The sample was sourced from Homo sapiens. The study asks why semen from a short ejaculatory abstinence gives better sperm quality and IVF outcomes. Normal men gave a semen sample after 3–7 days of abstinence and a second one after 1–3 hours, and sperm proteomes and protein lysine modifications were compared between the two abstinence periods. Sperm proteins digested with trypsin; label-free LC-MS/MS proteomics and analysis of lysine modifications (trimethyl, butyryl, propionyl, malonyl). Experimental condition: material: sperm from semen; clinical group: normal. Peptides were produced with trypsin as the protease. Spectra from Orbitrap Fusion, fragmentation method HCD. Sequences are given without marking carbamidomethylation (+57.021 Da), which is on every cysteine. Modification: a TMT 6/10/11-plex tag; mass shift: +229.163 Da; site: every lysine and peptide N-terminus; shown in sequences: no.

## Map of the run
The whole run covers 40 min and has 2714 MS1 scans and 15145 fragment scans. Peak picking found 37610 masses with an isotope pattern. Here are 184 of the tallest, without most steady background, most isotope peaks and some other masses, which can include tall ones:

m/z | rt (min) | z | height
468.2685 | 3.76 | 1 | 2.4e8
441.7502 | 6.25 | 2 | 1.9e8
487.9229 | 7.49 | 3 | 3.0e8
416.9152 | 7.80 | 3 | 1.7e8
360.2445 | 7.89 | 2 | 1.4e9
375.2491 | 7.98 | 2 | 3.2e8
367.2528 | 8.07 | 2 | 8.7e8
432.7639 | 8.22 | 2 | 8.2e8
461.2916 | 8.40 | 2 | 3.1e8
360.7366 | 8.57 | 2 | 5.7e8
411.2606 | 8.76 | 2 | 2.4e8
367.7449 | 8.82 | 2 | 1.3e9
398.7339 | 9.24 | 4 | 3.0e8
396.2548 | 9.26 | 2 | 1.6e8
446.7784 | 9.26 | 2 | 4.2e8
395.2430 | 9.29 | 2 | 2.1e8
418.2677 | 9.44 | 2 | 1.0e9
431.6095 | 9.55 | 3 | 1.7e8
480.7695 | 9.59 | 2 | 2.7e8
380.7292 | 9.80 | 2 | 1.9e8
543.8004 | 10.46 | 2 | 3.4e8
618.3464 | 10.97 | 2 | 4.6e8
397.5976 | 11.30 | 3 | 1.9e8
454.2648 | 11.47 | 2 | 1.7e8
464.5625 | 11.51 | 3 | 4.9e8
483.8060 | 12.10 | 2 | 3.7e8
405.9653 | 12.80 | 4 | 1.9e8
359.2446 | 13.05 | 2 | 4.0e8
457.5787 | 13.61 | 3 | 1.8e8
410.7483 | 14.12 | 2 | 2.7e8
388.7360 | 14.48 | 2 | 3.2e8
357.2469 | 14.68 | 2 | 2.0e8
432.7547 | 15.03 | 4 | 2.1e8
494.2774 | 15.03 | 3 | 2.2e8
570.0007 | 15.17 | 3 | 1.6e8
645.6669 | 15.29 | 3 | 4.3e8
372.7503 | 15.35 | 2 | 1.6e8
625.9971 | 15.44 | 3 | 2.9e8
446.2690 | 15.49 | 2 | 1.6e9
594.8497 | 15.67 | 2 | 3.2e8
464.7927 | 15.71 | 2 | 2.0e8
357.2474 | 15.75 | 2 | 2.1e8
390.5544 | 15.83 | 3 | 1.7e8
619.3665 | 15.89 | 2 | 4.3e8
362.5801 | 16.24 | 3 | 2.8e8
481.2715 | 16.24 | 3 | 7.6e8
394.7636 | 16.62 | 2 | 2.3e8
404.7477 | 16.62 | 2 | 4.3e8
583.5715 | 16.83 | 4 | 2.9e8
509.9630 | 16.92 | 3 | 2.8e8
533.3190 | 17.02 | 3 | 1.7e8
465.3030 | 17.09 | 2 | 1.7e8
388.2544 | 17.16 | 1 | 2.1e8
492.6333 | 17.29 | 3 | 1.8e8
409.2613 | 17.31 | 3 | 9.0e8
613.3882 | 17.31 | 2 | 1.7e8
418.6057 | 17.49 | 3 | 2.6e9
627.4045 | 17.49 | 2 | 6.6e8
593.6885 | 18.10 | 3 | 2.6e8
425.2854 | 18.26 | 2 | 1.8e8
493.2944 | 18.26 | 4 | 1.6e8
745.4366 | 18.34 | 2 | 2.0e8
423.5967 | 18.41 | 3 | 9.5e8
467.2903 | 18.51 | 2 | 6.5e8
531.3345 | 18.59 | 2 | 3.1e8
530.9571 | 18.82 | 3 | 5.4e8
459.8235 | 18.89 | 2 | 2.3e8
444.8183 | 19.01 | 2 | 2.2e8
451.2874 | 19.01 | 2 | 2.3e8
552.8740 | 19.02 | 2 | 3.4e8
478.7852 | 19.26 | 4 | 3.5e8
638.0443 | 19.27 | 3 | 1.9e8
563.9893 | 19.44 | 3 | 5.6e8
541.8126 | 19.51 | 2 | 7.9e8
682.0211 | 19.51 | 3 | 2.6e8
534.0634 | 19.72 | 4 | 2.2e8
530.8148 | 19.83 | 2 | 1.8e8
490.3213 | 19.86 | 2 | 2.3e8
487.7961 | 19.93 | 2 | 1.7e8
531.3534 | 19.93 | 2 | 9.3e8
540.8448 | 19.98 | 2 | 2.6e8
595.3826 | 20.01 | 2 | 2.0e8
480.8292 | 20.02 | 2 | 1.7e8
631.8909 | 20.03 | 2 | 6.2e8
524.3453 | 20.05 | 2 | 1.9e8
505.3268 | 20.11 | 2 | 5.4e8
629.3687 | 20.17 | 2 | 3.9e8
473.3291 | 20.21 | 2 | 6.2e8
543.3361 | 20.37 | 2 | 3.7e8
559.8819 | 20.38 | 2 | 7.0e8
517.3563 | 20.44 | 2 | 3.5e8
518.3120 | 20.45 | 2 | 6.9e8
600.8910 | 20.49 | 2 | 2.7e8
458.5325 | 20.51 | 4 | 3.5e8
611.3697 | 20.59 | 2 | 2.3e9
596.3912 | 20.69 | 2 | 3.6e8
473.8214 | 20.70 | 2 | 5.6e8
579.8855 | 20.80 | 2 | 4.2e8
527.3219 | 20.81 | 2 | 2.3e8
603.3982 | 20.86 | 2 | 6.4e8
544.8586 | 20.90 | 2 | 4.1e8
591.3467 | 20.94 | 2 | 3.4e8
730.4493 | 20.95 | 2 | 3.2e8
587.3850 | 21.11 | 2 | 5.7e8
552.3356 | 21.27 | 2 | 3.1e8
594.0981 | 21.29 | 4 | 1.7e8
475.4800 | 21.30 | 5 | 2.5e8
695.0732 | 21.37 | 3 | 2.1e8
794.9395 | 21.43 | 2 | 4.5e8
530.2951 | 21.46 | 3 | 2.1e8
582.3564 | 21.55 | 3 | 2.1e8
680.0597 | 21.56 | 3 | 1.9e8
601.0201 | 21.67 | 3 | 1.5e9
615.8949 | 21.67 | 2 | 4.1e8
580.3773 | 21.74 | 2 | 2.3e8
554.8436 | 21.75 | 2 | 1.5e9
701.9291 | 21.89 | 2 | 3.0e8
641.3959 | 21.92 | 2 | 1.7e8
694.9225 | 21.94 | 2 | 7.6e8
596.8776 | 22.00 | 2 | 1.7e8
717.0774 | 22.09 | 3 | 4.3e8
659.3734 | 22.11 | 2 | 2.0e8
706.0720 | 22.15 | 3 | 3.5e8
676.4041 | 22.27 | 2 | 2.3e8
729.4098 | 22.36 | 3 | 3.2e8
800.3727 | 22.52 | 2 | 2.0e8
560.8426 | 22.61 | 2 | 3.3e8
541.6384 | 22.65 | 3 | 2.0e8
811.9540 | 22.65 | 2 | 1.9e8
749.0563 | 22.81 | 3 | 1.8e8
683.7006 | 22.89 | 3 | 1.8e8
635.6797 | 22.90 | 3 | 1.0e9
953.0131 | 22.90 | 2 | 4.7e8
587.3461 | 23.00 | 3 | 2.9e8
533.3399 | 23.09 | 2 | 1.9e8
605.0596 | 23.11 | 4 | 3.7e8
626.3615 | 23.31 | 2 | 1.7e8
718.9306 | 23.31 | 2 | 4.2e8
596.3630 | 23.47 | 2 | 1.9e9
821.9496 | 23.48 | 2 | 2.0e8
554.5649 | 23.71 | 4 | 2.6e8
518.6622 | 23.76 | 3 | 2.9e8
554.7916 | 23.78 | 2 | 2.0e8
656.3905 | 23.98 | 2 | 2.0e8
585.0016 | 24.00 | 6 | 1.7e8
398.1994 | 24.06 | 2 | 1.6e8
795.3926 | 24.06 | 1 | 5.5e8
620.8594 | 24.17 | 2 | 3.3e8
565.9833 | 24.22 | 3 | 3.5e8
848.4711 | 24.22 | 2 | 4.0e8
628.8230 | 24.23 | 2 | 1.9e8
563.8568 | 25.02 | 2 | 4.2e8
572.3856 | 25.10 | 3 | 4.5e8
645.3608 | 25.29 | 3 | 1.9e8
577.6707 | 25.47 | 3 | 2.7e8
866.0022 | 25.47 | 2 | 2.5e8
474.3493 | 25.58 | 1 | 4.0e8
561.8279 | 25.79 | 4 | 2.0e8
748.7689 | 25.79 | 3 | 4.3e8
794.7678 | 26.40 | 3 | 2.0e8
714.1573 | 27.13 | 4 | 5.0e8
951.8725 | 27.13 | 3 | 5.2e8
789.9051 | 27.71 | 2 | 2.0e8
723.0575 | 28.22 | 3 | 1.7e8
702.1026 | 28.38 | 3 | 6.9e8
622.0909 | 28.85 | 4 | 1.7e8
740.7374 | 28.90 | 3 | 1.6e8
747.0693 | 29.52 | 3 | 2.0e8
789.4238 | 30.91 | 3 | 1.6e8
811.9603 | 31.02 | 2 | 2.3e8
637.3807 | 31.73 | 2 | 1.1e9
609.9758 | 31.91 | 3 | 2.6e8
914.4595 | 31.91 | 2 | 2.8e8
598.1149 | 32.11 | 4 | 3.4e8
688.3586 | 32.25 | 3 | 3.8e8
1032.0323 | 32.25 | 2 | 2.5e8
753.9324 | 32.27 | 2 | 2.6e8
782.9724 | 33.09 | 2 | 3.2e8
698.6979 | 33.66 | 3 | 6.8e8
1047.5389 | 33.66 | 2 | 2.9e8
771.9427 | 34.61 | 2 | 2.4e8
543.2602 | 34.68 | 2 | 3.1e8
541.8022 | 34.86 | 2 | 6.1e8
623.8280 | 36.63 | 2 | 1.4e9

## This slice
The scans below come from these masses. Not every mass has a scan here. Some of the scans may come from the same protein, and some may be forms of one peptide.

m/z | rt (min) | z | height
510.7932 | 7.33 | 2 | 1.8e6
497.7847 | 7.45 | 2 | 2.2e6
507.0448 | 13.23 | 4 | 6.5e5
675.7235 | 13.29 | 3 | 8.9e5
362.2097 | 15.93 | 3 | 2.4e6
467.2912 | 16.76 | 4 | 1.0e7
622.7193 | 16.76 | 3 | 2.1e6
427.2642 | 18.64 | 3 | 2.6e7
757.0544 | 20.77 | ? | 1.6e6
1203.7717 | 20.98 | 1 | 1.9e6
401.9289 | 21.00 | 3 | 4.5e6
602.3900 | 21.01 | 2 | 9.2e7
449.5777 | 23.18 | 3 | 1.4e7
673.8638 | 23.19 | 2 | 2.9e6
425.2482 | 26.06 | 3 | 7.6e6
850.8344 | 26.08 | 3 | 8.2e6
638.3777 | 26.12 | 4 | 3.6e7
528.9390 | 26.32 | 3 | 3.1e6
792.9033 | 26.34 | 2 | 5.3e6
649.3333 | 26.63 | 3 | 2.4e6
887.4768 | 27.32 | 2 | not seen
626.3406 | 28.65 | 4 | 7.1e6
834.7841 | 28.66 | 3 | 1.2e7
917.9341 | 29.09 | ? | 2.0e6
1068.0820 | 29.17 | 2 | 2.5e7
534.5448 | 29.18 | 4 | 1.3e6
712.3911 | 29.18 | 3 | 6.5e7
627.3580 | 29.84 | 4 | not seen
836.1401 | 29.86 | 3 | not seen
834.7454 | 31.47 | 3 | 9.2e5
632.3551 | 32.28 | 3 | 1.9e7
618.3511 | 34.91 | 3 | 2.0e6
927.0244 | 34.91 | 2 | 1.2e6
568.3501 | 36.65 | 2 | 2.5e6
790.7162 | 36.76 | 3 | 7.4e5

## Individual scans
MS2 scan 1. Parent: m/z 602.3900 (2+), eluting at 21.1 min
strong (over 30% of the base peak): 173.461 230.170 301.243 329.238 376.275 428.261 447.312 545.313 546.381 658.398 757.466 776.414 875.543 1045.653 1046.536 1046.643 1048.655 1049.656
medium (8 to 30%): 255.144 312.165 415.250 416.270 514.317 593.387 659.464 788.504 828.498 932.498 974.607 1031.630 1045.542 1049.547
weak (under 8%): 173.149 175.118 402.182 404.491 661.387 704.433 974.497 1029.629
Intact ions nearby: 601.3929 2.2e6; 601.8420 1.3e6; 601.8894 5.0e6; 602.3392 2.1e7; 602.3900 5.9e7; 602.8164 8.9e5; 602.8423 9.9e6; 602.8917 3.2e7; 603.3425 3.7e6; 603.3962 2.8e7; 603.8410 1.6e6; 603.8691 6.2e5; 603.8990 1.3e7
Interpretation: VSEIVAK
Probability correct: 0.99
Ion assignments: 230.170: whole tag, 301.243: a1+, 329.238: b1+, 376.275: y1+, 416.270: b2+, 447.312: y2+, 545.313: b3+, 546.381: y3+, 593.387: parent-H2O++, 658.398: b4+, 659.464: y4+, 757.466: b5+, 788.504: y5+, 828.498: b6+, 875.543: y6+

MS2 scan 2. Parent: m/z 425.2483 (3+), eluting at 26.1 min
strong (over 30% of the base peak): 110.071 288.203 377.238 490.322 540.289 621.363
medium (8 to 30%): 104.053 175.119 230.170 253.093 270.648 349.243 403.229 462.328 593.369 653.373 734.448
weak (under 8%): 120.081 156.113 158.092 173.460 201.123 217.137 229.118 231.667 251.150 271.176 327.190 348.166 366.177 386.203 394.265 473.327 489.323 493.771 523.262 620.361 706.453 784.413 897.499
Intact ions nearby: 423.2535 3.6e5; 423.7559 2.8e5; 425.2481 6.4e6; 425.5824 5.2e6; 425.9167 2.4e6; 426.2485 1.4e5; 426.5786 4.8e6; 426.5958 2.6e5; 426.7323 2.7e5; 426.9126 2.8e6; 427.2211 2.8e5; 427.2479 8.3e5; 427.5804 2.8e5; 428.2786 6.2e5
Interpretation: FIMLHDIR
Probability correct: 0.99
Ion assignments: 104.053: Imm-M, 110.071: Imm-H, 120.081: Imm-F, 158.092: y1-NH3+, 175.119: y1+, 201.123: int DI-CO, 229.118: int DI, 230.170: whole tag, 251.150: int LH, 253.093: int HD, 270.648: y4++, 271.176: y2-NH3+, 288.203: y2+, 327.190: y5++, 349.243: a1+, 366.177: int LHD, 377.238: b1+, 386.203: y3-NH3+, 403.229: y3+, 462.328: a2+, 490.322: b2+, 493.771: b6++, 523.262: y4-NH3+, 540.289: y4+, 593.369: a3+, 621.363: b3+, 653.373: y5+, 706.453: a4+, 734.448: b4+, 784.413: y6+, 897.499: y7+

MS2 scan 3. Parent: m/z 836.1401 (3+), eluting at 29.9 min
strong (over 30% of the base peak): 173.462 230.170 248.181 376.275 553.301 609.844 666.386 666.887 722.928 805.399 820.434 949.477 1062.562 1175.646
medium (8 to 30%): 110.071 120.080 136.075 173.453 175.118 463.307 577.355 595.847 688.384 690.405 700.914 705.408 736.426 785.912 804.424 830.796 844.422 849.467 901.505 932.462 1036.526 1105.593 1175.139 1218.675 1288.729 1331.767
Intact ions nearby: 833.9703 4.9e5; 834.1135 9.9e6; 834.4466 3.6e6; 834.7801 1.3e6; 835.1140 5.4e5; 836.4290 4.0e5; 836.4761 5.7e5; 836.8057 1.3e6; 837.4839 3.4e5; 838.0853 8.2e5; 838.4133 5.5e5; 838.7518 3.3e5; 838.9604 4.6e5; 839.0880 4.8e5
Interpretation: KMEEEILLLEDQNSK
Probability correct: 0.99
Ion assignments: 230.170: whole tag, 376.275: y1+, 463.307: y2+, 553.301: b5++, 577.355: y3+, 609.844: b6++, 666.386: b7++, 666.887: b7++ isotope, 688.384: y4-NH3+, 705.408: y4+, 722.928: b8++, 820.434: y5+, 901.505: b11++, 949.477: y6+, 1062.562: y7+, 1105.593: b5+, 1175.646: y8+, 1218.675: b6+, 1288.729: y9+, 1331.767: b7+

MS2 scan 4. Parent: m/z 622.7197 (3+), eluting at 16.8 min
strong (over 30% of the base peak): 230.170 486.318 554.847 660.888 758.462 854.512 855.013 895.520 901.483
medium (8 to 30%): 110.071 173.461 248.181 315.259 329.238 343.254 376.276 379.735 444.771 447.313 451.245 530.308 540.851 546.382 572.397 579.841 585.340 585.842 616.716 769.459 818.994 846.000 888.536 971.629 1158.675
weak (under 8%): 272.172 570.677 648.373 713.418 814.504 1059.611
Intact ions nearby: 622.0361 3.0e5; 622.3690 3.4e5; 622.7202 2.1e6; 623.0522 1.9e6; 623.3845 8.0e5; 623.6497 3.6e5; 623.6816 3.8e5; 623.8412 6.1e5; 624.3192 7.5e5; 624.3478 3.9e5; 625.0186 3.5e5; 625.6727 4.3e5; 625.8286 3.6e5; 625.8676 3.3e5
Interpretation: VLGKDHPDVAK
Probability correct: 0.99
Ion assignments: 110.071: Imm-H, 230.170: whole tag, 329.238: b1+, 376.276: y1+, 379.735: y5++, 447.313: y2+, 486.318: b5++, 546.382: y3+, 554.847: b6++, 616.716: parent-H2O+++, 660.888: b8++, 758.462: y5+, 769.459: y10++, 895.520: y6+, 971.629: b5+

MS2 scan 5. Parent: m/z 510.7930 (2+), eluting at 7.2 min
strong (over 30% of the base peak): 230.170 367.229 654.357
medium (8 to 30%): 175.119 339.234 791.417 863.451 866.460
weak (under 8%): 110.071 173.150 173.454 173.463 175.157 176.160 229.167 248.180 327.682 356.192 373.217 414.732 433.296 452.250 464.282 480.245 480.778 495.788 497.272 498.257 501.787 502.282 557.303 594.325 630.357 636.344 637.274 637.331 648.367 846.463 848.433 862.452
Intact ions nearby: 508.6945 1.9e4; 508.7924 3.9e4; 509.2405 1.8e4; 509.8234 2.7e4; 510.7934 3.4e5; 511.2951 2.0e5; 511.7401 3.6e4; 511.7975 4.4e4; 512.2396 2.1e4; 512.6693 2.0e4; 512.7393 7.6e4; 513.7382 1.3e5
Interpretation: HPPSPTR
Probability correct: 0.85
Ion assignments: 110.071: Imm-H, 175.119: y1+, 230.170: whole tag, 327.682: y6++, 339.234: a1+, 356.192: y3-NH3+, 367.229: b1+, 373.217: y3+, 414.732: b6-H2O++, 464.282: b2+, 480.245: int PPSPT, 501.787: parent-H2O++, 502.282: parent-NH3++, 557.303: y5+, 630.357: b4-H2O+, 636.344: y6-H2O+, 637.331: y6-NH3+, 648.367: b4+, 654.357: y6+, 846.463: b6+

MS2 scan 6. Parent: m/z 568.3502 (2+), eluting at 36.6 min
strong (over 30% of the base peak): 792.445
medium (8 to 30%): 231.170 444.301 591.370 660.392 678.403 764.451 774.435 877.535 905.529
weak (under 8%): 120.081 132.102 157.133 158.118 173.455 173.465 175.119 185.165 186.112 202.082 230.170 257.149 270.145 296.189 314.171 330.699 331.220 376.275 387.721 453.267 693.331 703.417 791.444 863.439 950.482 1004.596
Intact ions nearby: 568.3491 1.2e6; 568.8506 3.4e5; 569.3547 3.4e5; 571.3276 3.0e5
Interpretation: TLFSNIVL
Probability correct: 0.99
Ion assignments: 120.081: Imm-F, 132.102: y1+, 202.082: int SN, 230.170: whole tag, 231.170: y2+, 331.220: b1+, 444.301: b2+, 591.370: b3+, 660.392: b4-H2O+, 678.403: b4+, 764.451: a5+, 774.435: b5-H2O+, 792.445: b5+, 877.535: a6+, 905.529: b6+, 1004.596: b7+

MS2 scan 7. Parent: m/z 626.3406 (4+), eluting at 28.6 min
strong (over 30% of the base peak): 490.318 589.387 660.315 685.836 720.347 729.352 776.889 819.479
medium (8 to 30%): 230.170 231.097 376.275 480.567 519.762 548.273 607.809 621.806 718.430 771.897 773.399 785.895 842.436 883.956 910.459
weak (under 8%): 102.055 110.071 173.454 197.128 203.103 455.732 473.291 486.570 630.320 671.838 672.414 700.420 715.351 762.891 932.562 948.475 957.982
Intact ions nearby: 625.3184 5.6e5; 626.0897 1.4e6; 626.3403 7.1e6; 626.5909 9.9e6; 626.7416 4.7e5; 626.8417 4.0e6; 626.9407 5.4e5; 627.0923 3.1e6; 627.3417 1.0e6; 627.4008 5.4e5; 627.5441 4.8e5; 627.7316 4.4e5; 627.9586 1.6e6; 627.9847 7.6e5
Interpretation: SGGGGDIHQGFQSLLTEVNK
Probability correct: 0.99
Ion assignments: 102.055: Imm-E, 110.071: Imm-H, 203.103: int TE-CO, 230.170: whole tag, 231.097: int TE, 376.275: y1+, 455.732: b8++, 473.291: y2-NH3+, 490.318: y2+, 519.762: b9++, 548.273: b10++, 589.387: y3+, 621.806: b11++, 660.315: b6+, 685.836: b12++, 700.420: y4-H2O+, 718.430: y4+, 720.347: b13-H2O++, 729.352: b13++, 773.399: b7+, 776.889: b14-H2O++, 785.895: b14++, 819.479: y5+, 842.436: b15++, 883.956: b16-H2O++, 910.459: b8+, 932.562: y6+, 948.475: b17-H2O++

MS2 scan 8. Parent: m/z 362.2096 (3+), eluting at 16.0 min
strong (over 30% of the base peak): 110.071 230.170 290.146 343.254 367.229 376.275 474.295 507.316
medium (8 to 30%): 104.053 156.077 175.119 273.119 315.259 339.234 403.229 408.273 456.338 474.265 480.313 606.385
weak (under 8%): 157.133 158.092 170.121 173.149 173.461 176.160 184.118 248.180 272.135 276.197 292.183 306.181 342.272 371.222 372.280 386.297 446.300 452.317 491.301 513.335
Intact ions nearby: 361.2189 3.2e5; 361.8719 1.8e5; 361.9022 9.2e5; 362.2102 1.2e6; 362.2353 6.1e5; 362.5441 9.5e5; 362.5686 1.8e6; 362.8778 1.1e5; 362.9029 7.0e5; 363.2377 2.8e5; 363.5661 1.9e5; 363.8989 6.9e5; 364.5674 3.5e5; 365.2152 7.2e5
Interpretation: not identified

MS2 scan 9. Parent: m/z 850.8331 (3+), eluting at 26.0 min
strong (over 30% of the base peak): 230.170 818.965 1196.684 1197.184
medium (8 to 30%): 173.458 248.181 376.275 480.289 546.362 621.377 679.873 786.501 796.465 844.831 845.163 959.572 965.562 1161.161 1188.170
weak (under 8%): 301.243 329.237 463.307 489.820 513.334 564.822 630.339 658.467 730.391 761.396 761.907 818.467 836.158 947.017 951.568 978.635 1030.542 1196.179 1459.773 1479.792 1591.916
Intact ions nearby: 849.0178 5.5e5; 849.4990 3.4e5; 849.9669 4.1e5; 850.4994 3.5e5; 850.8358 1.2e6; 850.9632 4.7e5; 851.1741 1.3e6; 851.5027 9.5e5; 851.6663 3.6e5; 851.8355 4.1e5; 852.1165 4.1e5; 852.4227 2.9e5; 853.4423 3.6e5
Interpretation: AKWDAWNELKGTSK
Probability correct: 0.99
Ion assignments: 230.170: whole tag, 376.275: y1+, 463.307: y2+, 480.289: b4++, 489.820: y5++, 546.362: y6++, 621.377: y4+, 658.467: b2+, 730.391: b8++, 796.465: y10++, 844.831: parent-H2O+++, 845.163: parent-NH3+++, 947.017: y12++, 959.572: b4+, 965.562: b10++, 978.635: y5+, 1459.773: b8+, 1591.916: y10+

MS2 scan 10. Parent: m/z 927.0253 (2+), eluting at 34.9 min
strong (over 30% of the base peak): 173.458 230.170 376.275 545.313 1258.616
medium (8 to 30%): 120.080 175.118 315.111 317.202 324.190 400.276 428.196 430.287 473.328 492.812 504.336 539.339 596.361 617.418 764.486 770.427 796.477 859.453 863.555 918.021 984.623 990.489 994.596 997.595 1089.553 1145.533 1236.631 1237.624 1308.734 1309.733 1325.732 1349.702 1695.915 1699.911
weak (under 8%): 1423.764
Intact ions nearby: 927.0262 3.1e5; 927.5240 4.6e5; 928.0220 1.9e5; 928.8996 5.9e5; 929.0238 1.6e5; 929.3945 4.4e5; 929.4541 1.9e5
Interpretation: SLDWQMVFLQK
Probability correct: 0.99
Ion assignments: 120.080: Imm-F, 230.170: whole tag, 317.202: b1+, 376.275: y1+, 430.287: b2+, 504.336: y2+, 545.313: b3+, 617.418: y3+, 764.486: y4+, 859.453: b5+, 863.555: y5+, 918.021: parent-H2O++, 990.489: b6+, 994.596: y6+, 1089.553: b7+, 1236.631: b8+, 1237.624: b8+ isotope, 1308.734: y8+, 1309.733: y8+ isotope, 1349.702: b9+, 1423.764: y9+
Another precursor seems to contribute: AVPTGDMEDLPCGLVLSSIGYK (3+, m/z 927.49): 400.276: b2+, 539.339: y2+, 596.361: y3+, 770.427: b6+, 796.477: y5+, 1145.533: b9+, 1258.616: b10+

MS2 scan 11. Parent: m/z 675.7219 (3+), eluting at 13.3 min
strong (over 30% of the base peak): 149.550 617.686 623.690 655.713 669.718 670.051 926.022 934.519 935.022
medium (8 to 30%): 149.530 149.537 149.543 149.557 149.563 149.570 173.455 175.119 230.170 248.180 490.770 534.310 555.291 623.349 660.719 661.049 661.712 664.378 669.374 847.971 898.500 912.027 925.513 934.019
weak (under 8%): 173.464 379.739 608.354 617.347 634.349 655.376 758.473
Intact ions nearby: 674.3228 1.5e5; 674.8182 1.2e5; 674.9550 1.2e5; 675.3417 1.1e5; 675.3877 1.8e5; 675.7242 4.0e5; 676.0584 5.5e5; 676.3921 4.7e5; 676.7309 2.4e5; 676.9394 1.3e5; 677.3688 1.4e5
Interpretation: TVKEEAEKPER + a sodium ion in place of a proton (+21.982 Da) (site open)
Probability correct: 0.90
Ion assignments: 175.119: y1+, 230.170: whole tag, 379.739: y4++, 534.310: b5++, 555.291: y7++, 634.349: b7++, 669.718: parent-H2O+++, 670.051: parent-NH3+++, 758.473: y4+, 847.971: y10++, 926.022: b10++

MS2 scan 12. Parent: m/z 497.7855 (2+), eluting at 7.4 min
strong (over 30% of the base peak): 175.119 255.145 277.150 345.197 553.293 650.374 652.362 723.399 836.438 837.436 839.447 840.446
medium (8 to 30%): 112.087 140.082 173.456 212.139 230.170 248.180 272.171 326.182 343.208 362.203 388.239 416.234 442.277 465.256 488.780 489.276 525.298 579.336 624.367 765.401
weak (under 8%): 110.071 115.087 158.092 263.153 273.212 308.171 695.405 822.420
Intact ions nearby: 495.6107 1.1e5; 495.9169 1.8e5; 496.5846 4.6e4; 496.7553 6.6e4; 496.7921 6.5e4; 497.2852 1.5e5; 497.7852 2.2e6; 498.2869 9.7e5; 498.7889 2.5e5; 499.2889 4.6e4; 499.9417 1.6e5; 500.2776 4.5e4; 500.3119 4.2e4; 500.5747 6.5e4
Interpretation: DAHVAPR
Probability correct: 0.99
Ion assignments: 110.071: Imm-H, 112.087: Imm-R-NH3, 158.092: y1-NH3+, 175.119: y1+, 230.170: whole tag, 255.145: y2-NH3+, 272.171: y2+, 308.171: int AHV, 326.182: y3-NH3+, 343.208: y3+, 345.197: b1+, 362.203: b5++, 388.239: a2+, 416.234: b2+, 442.277: y4+, 488.780: parent-H2O++, 489.276: parent-NH3++, 525.298: a3+, 553.293: b3+, 579.336: y5+, 624.367: a4+, 650.374: y6+, 652.362: b4+, 695.405: a5+, 723.399: b5+

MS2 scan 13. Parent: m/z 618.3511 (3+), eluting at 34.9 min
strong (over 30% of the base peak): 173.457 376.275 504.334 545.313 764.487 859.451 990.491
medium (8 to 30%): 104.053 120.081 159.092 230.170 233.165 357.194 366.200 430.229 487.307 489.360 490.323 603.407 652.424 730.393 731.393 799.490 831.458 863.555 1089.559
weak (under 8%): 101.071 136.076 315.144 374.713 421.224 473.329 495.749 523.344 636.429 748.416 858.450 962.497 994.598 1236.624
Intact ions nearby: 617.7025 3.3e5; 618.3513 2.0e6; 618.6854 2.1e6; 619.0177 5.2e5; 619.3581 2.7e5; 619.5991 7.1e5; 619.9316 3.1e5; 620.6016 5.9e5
Same neutral mass as scan 10, at another charge and at about the same time. Shared peaks include that scan's b6+, b7+, b8+, y1+, y2+, y4+, y5+ and y6+.
Interpretation: SLDWQMVFLQK
Probability correct: 0.99
Ion assignments: 101.071: Imm-Q, 104.053: Imm-M, 120.081: Imm-F, 159.092: Imm-W, 230.170: whole tag, 315.144: int WQ, 376.275: y1+, 487.307: y2-NH3+, 504.334: y2+, 545.313: b3+, 731.393: b4+, 764.487: y4+, 831.458: a5+, 859.451: b5+, 863.555: y5+, 962.497: a6+, 990.491: b6+, 994.598: y6+, 1089.559: b7+, 1236.624: b8+

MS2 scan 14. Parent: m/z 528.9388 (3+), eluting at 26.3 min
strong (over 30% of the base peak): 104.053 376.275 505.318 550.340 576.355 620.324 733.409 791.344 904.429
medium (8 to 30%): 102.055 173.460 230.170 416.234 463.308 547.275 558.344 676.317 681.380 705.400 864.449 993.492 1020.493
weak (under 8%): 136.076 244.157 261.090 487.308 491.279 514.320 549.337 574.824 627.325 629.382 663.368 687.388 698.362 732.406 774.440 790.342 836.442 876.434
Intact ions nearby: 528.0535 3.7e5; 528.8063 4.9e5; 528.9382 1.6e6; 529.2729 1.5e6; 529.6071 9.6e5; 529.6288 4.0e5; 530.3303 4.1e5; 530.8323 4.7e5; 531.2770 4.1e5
Interpretation: ADMEDLMSSK
Probability correct: 0.99
Ion assignments: 102.055: Imm-E, 104.053: Imm-M, 230.170: whole tag, 261.090: int ME, 376.275: y1+, 416.234: b2+, 463.308: y2+, 547.275: b3+, 550.340: y3+, 663.368: y4-H2O+, 676.317: b4+, 681.380: y4+, 791.344: b5+, 876.434: a6+, 904.429: b6+

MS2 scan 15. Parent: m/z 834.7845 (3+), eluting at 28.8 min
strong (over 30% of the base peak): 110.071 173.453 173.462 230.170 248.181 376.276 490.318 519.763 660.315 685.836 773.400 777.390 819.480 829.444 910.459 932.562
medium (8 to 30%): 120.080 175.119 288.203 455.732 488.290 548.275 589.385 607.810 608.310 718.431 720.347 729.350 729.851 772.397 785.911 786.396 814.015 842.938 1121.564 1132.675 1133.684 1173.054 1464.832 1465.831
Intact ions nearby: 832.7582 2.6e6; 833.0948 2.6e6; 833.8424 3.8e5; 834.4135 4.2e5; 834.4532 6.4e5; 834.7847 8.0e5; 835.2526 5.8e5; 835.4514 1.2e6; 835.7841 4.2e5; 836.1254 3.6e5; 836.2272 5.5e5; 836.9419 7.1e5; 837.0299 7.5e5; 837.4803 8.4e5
Same neutral mass as scan 7, at another charge and at about the same time. Shared peaks include scan 7's b12++, b13++, y1+, y2+, y3+, y4+, y5+ and y6+.
Interpretation: SGGGGDIHQGFQSLLTEVNK
Probability correct: 0.99
Ion assignments: 110.071: Imm-H, 120.080: Imm-F, 230.170: whole tag, 376.276: y1+, 455.732: b8++, 490.318: y2+, 519.763: b9++, 548.275: b10++, 589.385: y3+, 660.315: b6+, 685.836: b12++, 718.431: y4+, 720.347: b13-H2O++, 729.350: b13++, 729.851: b13++ isotope, 773.400: b7+, 819.480: y5+, 910.459: b8+, 932.562: y6+, 1132.675: y8+, 1133.684: y8+ isotope, 1464.832: y11+, 1465.831: y11+ isotope

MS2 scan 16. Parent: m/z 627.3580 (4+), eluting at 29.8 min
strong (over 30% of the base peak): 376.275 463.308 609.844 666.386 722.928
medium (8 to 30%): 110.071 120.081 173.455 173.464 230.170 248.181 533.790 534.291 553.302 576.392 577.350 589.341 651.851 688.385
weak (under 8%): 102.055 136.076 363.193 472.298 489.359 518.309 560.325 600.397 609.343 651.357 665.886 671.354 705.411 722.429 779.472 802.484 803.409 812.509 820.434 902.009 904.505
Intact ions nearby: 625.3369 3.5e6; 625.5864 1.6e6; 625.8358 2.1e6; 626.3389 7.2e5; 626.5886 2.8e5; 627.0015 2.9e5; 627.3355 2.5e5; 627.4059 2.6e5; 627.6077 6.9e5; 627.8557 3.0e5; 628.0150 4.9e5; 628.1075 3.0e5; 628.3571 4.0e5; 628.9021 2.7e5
The same neutral mass as scan 3, in a different charge state and at about the same time. Recurring here: scan 3's b6++, b7++, b8++, y1+, y2+, y3+, y4+ and y5+.
Interpretation: KMEEEILLLEDQNSK
Probability correct: 0.99
Ion assignments: 102.055: Imm-E, 230.170: whole tag, 376.275: y1+, 463.308: y2+, 553.302: b5++, 560.325: y3-NH3+, 577.350: y3+, 609.844: b6++, 666.386: b7++, 688.385: y4-NH3+, 705.411: y4+, 722.928: b8++, 779.472: b9++, 803.409: y5-NH3+, 820.434: y5+

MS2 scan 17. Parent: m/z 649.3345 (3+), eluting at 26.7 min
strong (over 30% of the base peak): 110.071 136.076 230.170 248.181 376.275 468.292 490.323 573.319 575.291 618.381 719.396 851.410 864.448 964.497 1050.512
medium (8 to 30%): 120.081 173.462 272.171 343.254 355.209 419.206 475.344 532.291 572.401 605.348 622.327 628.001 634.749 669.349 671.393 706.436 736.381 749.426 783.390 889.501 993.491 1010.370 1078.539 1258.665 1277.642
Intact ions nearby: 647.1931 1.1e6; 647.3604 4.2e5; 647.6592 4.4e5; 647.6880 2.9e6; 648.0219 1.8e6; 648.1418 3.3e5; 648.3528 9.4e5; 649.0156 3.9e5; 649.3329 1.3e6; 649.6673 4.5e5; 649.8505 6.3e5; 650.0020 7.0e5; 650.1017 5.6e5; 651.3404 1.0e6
Interpretation: IFQMDEGLNHIM(ox)PR
Probability correct: 0.99
Ion assignments: 110.071: Imm-H, 120.081: Imm-F, 230.170: whole tag, 272.171: y2+, 343.254: b1+, 355.209: y3-CH4SO+, 419.206: y3+, 468.292: y4-CH4SO+, 490.323: b2+, 532.291: y4+, 605.348: y5-CH4SO+, 618.381: b3+, 628.001: parent-CH4SO+++, 669.349: y5+, 719.396: y6-CH4SO+, 749.426: b4+, 783.390: y6+, 864.448: b5+, 889.501: y8-CH4SO+, 993.491: b6+, 1050.512: b7+, 1277.642: b9+

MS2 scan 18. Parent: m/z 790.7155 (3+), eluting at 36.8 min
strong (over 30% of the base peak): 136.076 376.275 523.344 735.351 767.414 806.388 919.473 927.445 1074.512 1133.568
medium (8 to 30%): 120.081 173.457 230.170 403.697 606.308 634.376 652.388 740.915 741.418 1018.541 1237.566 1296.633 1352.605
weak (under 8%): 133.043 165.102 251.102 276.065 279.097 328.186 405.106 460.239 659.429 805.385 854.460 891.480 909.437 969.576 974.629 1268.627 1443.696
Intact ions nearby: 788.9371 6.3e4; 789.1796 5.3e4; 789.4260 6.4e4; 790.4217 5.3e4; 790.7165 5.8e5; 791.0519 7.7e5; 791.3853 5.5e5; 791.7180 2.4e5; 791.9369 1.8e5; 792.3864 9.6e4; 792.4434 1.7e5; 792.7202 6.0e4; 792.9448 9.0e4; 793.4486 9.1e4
Interpretation: NFDEALVDYFCDEFK
Probability correct: 0.99
Ion assignments: 120.081: Imm-F, 133.043: Imm-C(cam), 136.076: Imm-Y, 230.170: whole tag, 251.102: int DY-CO, 276.065: int CD, 279.097: int DY, 328.186: int LVD, 376.275: y1+, 405.106: int CDE, 523.344: y2+, 606.308: b3+, 634.376: y3-H2O+, 652.388: y3+, 735.351: b4+, 767.414: y4+, 806.388: b5+, 891.480: a6+, 909.437: y5-H2O+, 919.473: b6+, 927.445: y5+, 1018.541: b7+, 1074.512: y6+, 1133.568: b8+, 1237.566: y7+, 1296.633: b9+, 1352.605: y8+, 1443.696: b10+

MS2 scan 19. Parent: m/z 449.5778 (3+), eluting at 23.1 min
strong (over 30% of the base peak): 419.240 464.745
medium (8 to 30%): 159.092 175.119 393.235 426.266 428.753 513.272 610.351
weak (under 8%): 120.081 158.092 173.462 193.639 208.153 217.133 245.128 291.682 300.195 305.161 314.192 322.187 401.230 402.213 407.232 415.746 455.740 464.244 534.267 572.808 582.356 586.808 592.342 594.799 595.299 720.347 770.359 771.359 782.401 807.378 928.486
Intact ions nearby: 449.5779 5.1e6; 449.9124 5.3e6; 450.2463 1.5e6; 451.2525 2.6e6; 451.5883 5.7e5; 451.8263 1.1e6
Interpretation: RGPSWDPFR
Probability correct: 0.99
Ion assignments: 120.081: Imm-F, 158.092: y1-NH3+, 159.092: Imm-W, 175.119: y1+, 193.639: b1++, 217.133: int PF-CO, 245.128: int PF, 305.161: y2-NH3+, 314.192: b4++, 322.187: y2+, 401.230: y3-H2O+, 402.213: y3-NH3+, 407.232: b5++, 419.240: y3+, 426.266: b2-NH3+, 455.740: b6-H2O++, 464.745: b6++, 513.272: b7++, 534.267: y4+, 586.808: b8++, 610.351: b4-NH3+, 720.347: y5+, 807.378: y6+, 928.486: b6+

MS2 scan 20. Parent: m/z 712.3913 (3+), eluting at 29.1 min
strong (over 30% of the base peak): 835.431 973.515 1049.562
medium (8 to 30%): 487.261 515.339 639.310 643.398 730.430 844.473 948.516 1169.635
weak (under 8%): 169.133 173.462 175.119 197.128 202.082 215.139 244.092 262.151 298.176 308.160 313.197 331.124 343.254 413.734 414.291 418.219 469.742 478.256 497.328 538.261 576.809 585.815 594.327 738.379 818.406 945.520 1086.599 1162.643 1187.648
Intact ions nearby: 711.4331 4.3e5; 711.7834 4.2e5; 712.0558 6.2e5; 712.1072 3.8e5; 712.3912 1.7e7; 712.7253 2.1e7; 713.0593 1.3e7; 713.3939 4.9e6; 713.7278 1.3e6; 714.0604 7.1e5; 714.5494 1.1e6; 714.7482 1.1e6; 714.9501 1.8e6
Interpretation: LATQSNEITIPVTFESR
Probability correct: 0.99
Ion assignments: 169.133: int PV-CO, 175.119: y1+, 197.128: int PV, 202.082: int SN, 215.139: int IT, 244.092: int NE, 262.151: y2+, 298.176: int PVT, 331.124: int SNE, 343.254: b1+, 414.291: b2+, 418.219: y7++, 497.328: b3-H2O+, 515.339: b3+, 538.261: y4+, 639.310: y5+, 643.398: b4+, 730.430: b5+, 738.379: y6+, 818.406: y7-NH3+, 835.431: y7+, 844.473: b6+, 945.520: a7+, 948.516: y8+, 973.515: b7+, 1049.562: y9+, 1086.599: b8+, 1162.643: y10+, 1169.635: b9-H2O+, 1187.648: b9+

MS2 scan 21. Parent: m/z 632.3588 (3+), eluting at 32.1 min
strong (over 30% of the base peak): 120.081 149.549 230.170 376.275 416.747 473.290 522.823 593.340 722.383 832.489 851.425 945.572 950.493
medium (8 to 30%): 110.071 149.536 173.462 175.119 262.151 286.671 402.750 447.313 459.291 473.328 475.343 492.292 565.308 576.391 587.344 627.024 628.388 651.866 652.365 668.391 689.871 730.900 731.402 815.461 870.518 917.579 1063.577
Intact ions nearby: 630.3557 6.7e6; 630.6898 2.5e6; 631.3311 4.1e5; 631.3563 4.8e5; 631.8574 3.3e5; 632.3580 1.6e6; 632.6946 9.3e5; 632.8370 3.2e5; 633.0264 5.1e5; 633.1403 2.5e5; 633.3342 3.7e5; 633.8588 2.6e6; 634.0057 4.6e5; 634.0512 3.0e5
Interpretation: RGELFLVEETGLFR
Probability correct: 0.99
Ion assignments: 120.081: Imm-F, 175.119: y1+, 230.170: whole tag, 286.671: b3++, 416.747: b5++, 473.290: b6++, 492.292: y4+, 522.823: b7++, 587.344: b8++, 593.340: y5+, 651.866: b9++, 652.365: b9++ isotope, 668.391: b4-NH3+, 722.383: y6+, 730.900: b11++, 731.402: b11++ isotope, 815.461: b5-NH3+, 832.489: b5+, 851.425: y7+, 917.579: a6+, 945.572: b6+, 950.493: y8+, 1063.577: y9+

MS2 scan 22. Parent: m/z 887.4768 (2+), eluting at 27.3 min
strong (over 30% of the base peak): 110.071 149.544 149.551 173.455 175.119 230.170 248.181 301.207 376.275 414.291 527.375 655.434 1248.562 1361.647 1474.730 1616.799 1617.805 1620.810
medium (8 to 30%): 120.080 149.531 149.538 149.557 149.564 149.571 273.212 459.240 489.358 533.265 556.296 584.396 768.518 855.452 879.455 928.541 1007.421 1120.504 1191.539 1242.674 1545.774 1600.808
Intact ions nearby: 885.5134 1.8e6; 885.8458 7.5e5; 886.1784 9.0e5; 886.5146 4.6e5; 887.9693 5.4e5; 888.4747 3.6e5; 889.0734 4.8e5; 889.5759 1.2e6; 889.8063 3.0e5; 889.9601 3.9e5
Interpretation: unidentified

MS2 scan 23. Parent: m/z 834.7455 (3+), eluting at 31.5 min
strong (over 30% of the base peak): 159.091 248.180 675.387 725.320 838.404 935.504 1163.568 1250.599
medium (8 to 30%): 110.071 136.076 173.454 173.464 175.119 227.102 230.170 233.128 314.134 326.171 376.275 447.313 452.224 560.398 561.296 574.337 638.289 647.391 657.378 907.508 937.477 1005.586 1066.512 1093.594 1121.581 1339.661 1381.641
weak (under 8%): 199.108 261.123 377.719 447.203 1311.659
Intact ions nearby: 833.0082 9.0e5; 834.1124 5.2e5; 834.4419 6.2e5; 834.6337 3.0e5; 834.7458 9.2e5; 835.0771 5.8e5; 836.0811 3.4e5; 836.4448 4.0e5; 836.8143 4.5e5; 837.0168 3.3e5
Interpretation: SVTGTPYWMSPEVISGEGYGR
Probability correct: 0.99
Ion assignments: 136.076: Imm-Y, 159.091: Imm-W, 175.119: y1+, 199.108: int TP, 227.102: int PE, 230.170: whole tag, 233.128: int PY-CO, 261.123: int PY, 314.134: int SPE, 326.171: int PEV, 447.203: int PYW, 452.224: y4+, 574.337: b4+, 638.289: y6+, 647.391: a5+, 657.378: b5-H2O+, 675.387: b5+, 725.320: y7+, 838.404: y8+, 907.508: a7+, 935.504: b7+, 937.477: y9+, 1066.512: y10+, 1093.594: a8+, 1121.581: b8+, 1163.568: y11+, 1250.599: y12+, 1311.659: a10+, 1339.661: b10+, 1381.641: y13+

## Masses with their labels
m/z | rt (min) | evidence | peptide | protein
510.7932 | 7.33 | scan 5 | HPPSPTR | ECM1
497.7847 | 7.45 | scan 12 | DAHVAPR | USP4
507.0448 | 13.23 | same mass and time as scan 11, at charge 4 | TVKEEAEKPER + a sodium ion in place of a proton (+21.982 Da) (site open) | PRKCSH
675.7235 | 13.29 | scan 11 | TVKEEAEKPER and a sodium ion in place of a proton (+21.982 Da), position not fixed by the fragments | PRKCSH
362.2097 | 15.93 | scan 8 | unlabelled | -
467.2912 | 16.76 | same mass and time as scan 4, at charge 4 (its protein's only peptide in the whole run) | VLGKDHPDVAK | KLC1 (rests on one peptide)
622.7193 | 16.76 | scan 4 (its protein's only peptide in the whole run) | VLGKDHPDVAK | KLC1 (rests on one peptide)
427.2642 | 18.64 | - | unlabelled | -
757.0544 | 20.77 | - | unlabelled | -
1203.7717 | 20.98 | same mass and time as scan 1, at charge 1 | VSEIVAK | HSPA4L
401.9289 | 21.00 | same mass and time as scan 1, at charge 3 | VSEIVAK | HSPA4L
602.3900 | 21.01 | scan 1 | VSEIVAK | HSPA4L
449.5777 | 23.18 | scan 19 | RGPSWDPFR | HSPB1
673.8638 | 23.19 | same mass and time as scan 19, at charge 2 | RGPSWDPFR | HSPB1
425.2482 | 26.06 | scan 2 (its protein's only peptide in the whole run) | FIMLHDIR | TRAPPC2 (rests on one peptide)
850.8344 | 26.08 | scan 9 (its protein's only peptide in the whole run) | AKWDAWNELKGTSK | DBI (rests on one peptide)
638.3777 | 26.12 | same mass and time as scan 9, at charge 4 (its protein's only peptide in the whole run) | AKWDAWNELKGTSK | DBI (rests on one peptide)
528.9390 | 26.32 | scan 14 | ADMEDLMSSK | MYH10
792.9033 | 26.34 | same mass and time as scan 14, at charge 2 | ADMEDLMSSK | MYH10
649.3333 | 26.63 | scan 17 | IFQMDEGLNHIM(ox)PR | USP4
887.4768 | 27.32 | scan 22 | unlabelled | -
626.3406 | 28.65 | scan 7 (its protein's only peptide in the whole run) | SGGGGDIHQGFQSLLTEVNK | SERPINB6 (rests on one peptide)
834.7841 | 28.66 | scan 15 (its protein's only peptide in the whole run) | SGGGGDIHQGFQSLLTEVNK | SERPINB6 (rests on one peptide)
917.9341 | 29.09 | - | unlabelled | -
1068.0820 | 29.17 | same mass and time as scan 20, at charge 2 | LATQSNEITIPVTFESR | HSPB1
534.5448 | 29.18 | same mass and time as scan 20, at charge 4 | LATQSNEITIPVTFESR | HSPB1
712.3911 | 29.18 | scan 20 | LATQSNEITIPVTFESR | HSPB1
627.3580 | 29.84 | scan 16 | KMEEEILLLEDQNSK | MYH10
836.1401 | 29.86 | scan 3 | KMEEEILLLEDQNSK | MYH10
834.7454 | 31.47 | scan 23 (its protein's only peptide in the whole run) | SVTGTPYWMSPEVISGEGYGR | MAP3K3 (or a close relative) (rests on one peptide)
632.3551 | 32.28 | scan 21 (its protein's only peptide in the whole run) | RGELFLVEETGLFR | ARHGEF16 (rests on one peptide)
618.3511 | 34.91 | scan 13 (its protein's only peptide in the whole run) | SLDWQMVFLQK | GRK2 (rests on one peptide)
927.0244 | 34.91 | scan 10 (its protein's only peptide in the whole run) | SLDWQMVFLQK | GRK2 (rests on one peptide)
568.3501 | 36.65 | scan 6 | TLFSNIVL | ACTR1A
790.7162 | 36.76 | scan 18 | NFDEALVDYFCDEFK | HSPA4L

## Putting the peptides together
- Scans 1 and 18: 2 peptides of Heat shock 70 kDa protein 4L (HSPA4L, O95757). These scans cover residues 235-249 and 768-774 of its 839 residues.
- Scans 3, 14 and 16: 2 peptides of Myosin-10 (MYH10, P35580). These scans cover residues 982-996 and 1511-1520 of its 1976 residues.
- Scans 12 and 17: 2 peptides of Ubiquitin carboxyl-terminal hydrolase 4 (USP4, Q13107). These scans cover residues 367-373 and 546-559 of its 963 residues.
- Scans 19 and 20: 2 peptides of Heat shock protein beta-1 (HSPB1, P04792). These scans cover residues 12-20 and 172-188 of its 205 residues.